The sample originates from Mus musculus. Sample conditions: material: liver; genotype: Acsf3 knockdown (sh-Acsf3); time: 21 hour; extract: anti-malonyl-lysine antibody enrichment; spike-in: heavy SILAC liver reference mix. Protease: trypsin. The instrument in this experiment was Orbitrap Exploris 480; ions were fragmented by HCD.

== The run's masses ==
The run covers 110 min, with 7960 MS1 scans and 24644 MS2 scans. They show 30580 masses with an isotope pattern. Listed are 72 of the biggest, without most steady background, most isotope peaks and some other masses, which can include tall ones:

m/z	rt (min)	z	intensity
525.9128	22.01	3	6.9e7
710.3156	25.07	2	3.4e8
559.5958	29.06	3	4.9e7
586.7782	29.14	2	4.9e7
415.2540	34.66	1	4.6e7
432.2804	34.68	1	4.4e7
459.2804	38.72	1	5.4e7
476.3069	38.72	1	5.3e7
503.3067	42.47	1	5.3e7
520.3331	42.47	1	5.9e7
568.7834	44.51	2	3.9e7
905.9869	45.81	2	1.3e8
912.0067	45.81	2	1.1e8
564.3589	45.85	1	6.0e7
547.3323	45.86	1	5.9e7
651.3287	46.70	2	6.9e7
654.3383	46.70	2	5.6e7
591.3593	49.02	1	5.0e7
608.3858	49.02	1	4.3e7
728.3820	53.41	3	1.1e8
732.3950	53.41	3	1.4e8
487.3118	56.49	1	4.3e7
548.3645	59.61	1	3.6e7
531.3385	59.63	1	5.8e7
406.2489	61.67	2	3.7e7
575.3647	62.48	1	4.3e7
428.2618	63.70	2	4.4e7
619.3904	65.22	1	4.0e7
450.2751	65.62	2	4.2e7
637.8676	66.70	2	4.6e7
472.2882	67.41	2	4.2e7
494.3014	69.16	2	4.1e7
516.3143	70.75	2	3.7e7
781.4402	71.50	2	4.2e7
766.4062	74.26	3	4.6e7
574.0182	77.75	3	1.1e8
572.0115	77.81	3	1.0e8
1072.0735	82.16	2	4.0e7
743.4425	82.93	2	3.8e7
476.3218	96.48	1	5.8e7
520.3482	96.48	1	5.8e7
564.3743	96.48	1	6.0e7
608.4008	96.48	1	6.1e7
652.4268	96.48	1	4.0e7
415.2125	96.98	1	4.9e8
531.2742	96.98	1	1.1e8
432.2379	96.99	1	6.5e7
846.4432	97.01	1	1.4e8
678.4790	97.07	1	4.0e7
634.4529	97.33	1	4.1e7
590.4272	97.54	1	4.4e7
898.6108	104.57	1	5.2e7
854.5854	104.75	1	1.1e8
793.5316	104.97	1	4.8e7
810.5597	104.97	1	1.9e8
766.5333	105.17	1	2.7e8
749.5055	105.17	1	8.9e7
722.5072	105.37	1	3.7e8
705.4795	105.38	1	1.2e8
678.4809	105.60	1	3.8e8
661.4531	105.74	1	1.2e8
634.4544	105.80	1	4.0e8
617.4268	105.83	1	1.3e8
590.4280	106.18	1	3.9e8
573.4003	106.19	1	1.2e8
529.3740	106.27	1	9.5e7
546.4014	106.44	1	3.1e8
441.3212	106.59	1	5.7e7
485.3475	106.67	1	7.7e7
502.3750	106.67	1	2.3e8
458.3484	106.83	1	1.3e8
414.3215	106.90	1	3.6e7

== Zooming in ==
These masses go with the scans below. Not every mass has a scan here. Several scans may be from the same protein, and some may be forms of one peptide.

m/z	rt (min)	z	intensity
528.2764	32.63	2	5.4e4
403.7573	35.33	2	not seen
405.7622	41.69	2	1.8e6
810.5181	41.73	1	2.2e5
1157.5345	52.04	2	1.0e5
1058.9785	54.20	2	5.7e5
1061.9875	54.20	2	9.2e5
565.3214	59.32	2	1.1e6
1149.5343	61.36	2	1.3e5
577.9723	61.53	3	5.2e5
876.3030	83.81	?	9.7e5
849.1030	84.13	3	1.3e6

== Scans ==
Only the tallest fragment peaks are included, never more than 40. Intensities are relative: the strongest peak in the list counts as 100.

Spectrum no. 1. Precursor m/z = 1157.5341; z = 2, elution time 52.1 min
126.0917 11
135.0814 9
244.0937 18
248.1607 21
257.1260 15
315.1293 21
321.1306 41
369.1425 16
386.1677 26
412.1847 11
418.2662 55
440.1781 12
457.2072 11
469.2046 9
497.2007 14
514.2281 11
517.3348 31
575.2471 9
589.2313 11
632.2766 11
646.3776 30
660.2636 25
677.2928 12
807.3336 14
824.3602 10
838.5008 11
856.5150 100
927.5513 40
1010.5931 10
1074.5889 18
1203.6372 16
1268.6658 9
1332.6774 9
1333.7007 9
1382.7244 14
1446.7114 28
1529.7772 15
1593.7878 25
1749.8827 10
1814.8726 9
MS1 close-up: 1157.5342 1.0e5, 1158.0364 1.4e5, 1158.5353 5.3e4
Ions assigned: 257.1260 b3 +AAN, 386.1677 b4 +E, 457.2072 b5 +A, 514.2281 b6 +G, 677.2928 b7 +Y, 824.3602 b8 +F, 369.1425 b4-17, 440.1781 b5-17, 497.2007 b6-17, 660.2636 b7-17, 807.3336 b8-17, 315.1293 int. ANE
Candidate: AANEAGYFNEEM(ox)APIEVKTK(mal)
Est. probability: 45%
Alternatives: AANEAGYFNEEM(ox)APIEVK(mal)TK (confidence 45%)
From: 3-ketoacyl-CoA thiolase, mitochondrial (Acaa2, Q8BWT1)

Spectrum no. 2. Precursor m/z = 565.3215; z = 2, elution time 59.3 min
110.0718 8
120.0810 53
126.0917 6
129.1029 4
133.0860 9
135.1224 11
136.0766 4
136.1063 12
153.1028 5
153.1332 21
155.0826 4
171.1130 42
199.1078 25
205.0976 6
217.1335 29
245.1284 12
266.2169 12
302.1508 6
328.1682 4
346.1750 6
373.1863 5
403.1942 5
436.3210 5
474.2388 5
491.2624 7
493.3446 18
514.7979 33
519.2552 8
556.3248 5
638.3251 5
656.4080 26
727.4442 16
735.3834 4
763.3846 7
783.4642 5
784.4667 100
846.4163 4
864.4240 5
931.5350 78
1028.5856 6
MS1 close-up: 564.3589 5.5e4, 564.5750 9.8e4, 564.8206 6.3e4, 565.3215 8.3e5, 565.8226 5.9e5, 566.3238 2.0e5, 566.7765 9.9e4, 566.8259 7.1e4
Ions assigned: 153.1332 y1 +K(+6), 266.2169 y2 +L, 436.3210 y4 +GL, 493.3446 y5 +G, 656.4080 y6 +Y, 727.4442 y7 +A, 784.4667 y8 +G, 931.5350 y9 +F, 1028.5856 y10 +P, 514.7979 y10^2+, 199.1078 b2 +TP, 346.1750 b3 +F, 403.1942 b4 +G, 474.2388 b5 +A, 864.4240 b9, 135.1224 y1-18, 136.1063 y1-17, 328.1682 b3-18, 846.4163 b9-18, 171.1130 a2, 205.0976 int. FG, 217.1335 int. PF-28, 245.1284 int. PF, 302.1508 int. PFG, 373.1863 int. PFGA, 120.0810 immonium F, 136.0766 immonium Y
Candidate: TPFGAYGGLLK(+6)
Est. probability: 99%
From: 3-ketoacyl-CoA thiolase, mitochondrial (Acaa2, Q8BWT1)

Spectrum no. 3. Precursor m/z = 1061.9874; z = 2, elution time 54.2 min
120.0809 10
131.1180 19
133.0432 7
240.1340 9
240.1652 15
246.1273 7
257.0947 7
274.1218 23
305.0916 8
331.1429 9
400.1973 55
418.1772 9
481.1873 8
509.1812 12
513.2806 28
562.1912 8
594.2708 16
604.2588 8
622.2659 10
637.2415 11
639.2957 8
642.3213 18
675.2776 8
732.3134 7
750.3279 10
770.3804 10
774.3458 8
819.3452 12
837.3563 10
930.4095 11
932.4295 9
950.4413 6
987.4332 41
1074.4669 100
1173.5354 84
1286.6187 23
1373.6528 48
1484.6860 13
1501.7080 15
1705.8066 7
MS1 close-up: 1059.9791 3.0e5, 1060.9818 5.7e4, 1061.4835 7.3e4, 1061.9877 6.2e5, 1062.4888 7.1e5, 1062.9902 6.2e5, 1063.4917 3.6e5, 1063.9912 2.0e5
Ions assigned: 240.1652 y2 +SK(+6), 400.1973 y3 +C(cam), 513.2806 y4 +I, 642.3213 y5 +E, 770.3804 y6 +Q, 930.4095 y7 +C(cam), 987.4332 y8 +G, 1074.4669 y9 +S, 1173.5354 y10 +V, 1286.6187 y11 +I, 1373.6528 y12 +S, 1501.7080 y13 +Q, 1705.8066 y15 +GF, 274.1218 b2 +LC(cam), 331.1429 b3 +G, 418.1772 b4 +S, 622.2659 b6 +GF, 750.3279 b7 +Q, 837.3563 b8 +S, 950.4413 b9 +I, 1484.6860 y13-17, 604.2588 b6-18, 732.3134 b7-18, 819.3452 b8-18, 932.4295 b9-18, 246.1273 a2, 594.2708 a6, 305.0916 int. C(cam)GS, 120.0809 immonium F, 133.0432 immonium C(cam)
Candidate: LC(cam)GSGFQSIVSGC(cam)QEIC(cam)SK(+6)
Est. probability: 99%
From: 3-ketoacyl-CoA thiolase, mitochondrial (Acaa2, Q8BWT1)

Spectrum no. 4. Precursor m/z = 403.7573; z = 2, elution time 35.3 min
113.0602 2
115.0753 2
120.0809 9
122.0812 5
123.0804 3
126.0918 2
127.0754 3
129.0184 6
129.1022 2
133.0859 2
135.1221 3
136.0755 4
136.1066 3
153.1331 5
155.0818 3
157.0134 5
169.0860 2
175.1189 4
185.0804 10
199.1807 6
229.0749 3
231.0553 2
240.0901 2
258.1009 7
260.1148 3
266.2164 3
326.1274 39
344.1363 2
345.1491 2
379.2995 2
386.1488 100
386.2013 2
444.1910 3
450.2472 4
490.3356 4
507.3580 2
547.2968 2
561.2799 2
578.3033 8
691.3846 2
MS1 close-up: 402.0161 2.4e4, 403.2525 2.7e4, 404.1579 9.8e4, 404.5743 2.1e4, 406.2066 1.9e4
Ions assigned: 153.1331 y1 +K(+6), 266.2164 y2 +L, 379.2995 y3 +L, 507.3580 y4 +Q, 135.1221 y1-18, 136.1066 y1-17, 490.3356 y4-17
Candidate: EAVQLLK(+6)
Est. probability: 80%
From: Large ribosomal subunit protein uL4 (Rpl4, Q9D8E6), if the peptide is right

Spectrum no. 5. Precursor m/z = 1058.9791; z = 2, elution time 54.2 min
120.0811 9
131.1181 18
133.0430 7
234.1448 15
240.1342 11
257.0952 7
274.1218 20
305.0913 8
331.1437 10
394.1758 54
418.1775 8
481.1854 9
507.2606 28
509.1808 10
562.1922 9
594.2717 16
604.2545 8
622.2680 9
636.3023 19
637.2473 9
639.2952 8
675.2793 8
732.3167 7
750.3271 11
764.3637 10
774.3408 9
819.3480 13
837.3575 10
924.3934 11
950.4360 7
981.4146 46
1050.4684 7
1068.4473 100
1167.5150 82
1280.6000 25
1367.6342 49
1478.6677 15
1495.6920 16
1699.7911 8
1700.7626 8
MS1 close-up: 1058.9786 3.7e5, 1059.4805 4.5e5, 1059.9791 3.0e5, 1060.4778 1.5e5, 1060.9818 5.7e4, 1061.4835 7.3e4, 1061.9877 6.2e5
Compared with scan 3, the neutral mass is about 6.02 Da lighter. Recurring here: scan 3's b2, b3, b4, b6, b7, b8 and b9. Shifted by that mass: that scan's y2 to 234.1448, y3 to 394.1758, y4 to 507.2606, y5 to 636.3023, y6 to 764.3637.
Ions assigned: 234.1448 y2 +SK, 394.1758 y3 +C(cam), 507.2606 y4 +I, 636.3023 y5 +E, 764.3637 y6 +Q, 924.3934 y7 +C(cam), 981.4146 y8 +G, 1068.4473 y9 +S, 1167.5150 y10 +V, 1280.6000 y11 +I, 1367.6342 y12 +S, 1495.6920 y13 +Q, 1699.7911 y15 +GF, 274.1218 b2 +LC(cam), 331.1437 b3 +G, 418.1775 b4 +S, 622.2680 b6 +GF, 750.3271 b7 +Q, 837.3575 b8 +S, 950.4360 b9 +I, 1478.6677 y13-17, 604.2545 b6-18, 732.3167 b7-18, 819.3480 b8-18, 594.2717 a6, 1050.4684 p-17^2+, 305.0913 int. C(cam)GS, 120.0811 immonium F, 133.0430 immonium C(cam)
Candidate: LC(cam)GSGFQSIVSGC(cam)QEIC(cam)SK
Est. probability: 99%
From: 3-ketoacyl-CoA thiolase, mitochondrial (Acaa2, Q8BWT1)

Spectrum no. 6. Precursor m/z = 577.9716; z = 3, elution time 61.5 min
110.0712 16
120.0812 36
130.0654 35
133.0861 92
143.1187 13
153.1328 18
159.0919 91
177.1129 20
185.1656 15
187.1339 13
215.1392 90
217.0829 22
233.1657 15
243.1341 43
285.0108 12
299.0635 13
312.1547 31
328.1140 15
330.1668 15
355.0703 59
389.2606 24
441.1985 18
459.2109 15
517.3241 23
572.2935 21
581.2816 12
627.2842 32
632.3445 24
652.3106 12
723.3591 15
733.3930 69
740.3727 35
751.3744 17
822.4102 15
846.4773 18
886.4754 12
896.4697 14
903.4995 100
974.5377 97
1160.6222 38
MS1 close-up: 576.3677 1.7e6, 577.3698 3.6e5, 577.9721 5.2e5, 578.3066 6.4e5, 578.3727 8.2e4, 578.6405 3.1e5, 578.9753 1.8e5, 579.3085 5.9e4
Ions assigned: 153.1328 y1 +K(+6), 389.2606 y3 +HV, 517.3241 y4 +Q, 632.3445 y5 +D, 733.3930 y6 +T, 846.4773 y7 +L, 903.4995 y8 +G, 974.5377 y9 +A, 1160.6222 y10 +W, 243.1341 b2 +LE, 459.2109 b4 +DT, 572.2935 b5 +L, 886.4754 y8-17, 441.1985 b4-18, 215.1392 a2, 330.1668 a3, 217.0829 int. DT, 110.0712 immonium H, 159.0919 immonium W
Candidate: LEDTLWAGLTDQHVK(+6)
Est. probability: 99%
From: 3-ketoacyl-CoA thiolase, mitochondrial (Acaa2, Q8BWT1)

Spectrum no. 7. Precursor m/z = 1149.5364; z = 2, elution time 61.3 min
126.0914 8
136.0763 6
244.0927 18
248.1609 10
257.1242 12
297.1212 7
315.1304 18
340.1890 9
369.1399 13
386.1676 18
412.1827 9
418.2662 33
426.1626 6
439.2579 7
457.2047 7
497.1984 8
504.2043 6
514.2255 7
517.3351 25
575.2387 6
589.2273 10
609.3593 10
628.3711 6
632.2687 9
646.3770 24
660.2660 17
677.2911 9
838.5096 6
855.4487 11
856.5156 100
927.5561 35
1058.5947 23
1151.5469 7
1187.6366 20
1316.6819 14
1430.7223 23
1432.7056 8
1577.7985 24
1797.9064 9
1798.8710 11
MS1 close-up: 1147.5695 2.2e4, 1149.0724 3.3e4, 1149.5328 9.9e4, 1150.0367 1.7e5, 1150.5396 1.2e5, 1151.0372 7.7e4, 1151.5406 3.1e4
Ions assigned: 248.1609 y2 +TK, 257.1242 b3 +AAN, 386.1676 b4 +E, 457.2047 b5 +A, 514.2255 b6 +G, 677.2911 b7 +Y, 369.1399 b4-17, 497.1984 b6-17, 660.2660 b7-17, 136.0763 immonium Y
Candidate: AANEAGYFNEEMAPIEVK(mal)TK
Est. probability: 60%
Alternatives: AANEAGYFNEEMAPIEVKTK(mal) (confidence 25%)
From: 3-ketoacyl-CoA thiolase, mitochondrial (Acaa2, Q8BWT1)

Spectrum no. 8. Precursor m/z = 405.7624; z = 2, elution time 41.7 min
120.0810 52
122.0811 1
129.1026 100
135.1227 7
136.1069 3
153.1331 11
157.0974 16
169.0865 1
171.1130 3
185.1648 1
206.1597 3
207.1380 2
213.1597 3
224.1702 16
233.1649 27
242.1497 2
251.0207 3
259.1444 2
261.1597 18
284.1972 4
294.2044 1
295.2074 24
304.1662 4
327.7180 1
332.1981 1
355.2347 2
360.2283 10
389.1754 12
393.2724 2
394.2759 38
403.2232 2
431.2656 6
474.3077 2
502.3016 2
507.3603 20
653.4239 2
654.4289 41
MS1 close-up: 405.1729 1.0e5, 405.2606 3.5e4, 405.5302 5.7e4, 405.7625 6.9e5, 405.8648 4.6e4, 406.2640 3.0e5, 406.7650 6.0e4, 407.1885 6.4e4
Ions assigned: 153.1331 y1 +K(+6), 224.1702 y2 +A, 295.2074 y3 +A, 394.2759 y4 +V, 507.3603 y5 +I, 654.4289 y6 +F, 327.7180 y6^2+, 157.0974 b2 +GV, 304.1662 b3 +F, 135.1227 y1-18, 136.1069 y1-17, 206.1597 y2-18, 129.1026 a2, 171.1130 int. VA, 185.1648 int. IV-28, 213.1597 int. IV, 233.1649 int. FI-28, 242.1497 int. VAA, 261.1597 int. FI, 284.1972 int. IVA, 355.2347 int. IVAA, 360.2283 int. VFI, 431.2656 int. FIVA, 120.0810 immonium F
Candidate: GVFIVAAK(+6)
Est. probability: 99%
From: 3-ketoacyl-CoA thiolase, mitochondrial (Acaa2, Q8BWT1)

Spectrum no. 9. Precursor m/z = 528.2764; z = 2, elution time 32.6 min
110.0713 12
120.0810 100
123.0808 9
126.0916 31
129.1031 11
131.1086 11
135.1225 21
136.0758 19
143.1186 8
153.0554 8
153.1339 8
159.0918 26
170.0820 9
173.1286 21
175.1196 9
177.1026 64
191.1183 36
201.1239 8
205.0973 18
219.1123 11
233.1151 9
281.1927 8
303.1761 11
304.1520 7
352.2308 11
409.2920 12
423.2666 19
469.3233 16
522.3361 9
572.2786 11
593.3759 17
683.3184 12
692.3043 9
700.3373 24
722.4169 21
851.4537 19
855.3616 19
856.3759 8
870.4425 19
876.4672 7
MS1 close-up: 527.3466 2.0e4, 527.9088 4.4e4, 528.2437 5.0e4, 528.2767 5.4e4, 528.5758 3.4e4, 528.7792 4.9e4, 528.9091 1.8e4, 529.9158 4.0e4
Ions assigned: 153.1339 y1 +K(+6), 281.1927 y3 +GA, 352.2308 y4 +A, 423.2666 y5 +A, 522.3361 y6 +V, 593.3759 y7 +A, 722.4169 y8 +E, 851.4537 y9 +E, 205.0973 b2 +GF, 135.1225 y1-18, 177.1026 a2, 120.0810 immonium F
Candidate: GFEEAVAAGAK(+6)
Est. probability: 99%
From: Hydroxymethylglutaryl-CoA lyase, mitochondrial (Hmgcl, P38060)

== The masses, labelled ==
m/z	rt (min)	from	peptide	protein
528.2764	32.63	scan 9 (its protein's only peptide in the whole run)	GFEEAVAAGAK(+6)	Hmgcl (rests on one peptide)
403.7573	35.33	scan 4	EAVQLLK(+6) (uncertain)	Rpl4, if the peptide is right
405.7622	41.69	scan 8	GVFIVAAK(+6)	Acaa2
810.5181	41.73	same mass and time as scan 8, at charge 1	GVFIVAAK(+6)	Acaa2
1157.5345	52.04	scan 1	AANEAGYFNEEM(ox)APIEVKTK(mal) (site uncertain)	Acaa2
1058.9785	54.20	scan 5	LC(cam)GSGFQSIVSGC(cam)QEIC(cam)SK	Acaa2
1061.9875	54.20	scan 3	LC(cam)GSGFQSIVSGC(cam)QEIC(cam)SK(+6)	Acaa2
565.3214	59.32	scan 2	TPFGAYGGLLK(+6)	Acaa2
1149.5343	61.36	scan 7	AANEAGYFNEEMAPIEVK(mal)TK (site uncertain)	Acaa2
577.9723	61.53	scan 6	LEDTLWAGLTDQHVK(+6)	Acaa2
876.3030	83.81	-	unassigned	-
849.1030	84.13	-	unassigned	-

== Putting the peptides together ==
- Scans 1, 2, 3, 5, 6, 7 and 8: 5 peptides of 3-ketoacyl-CoA thiolase, mitochondrial (Acaa2, Q8BWT1). These scans cover residues 6-13, 15-25, 91-109, 144-158 and 192-211 of its 397 residues.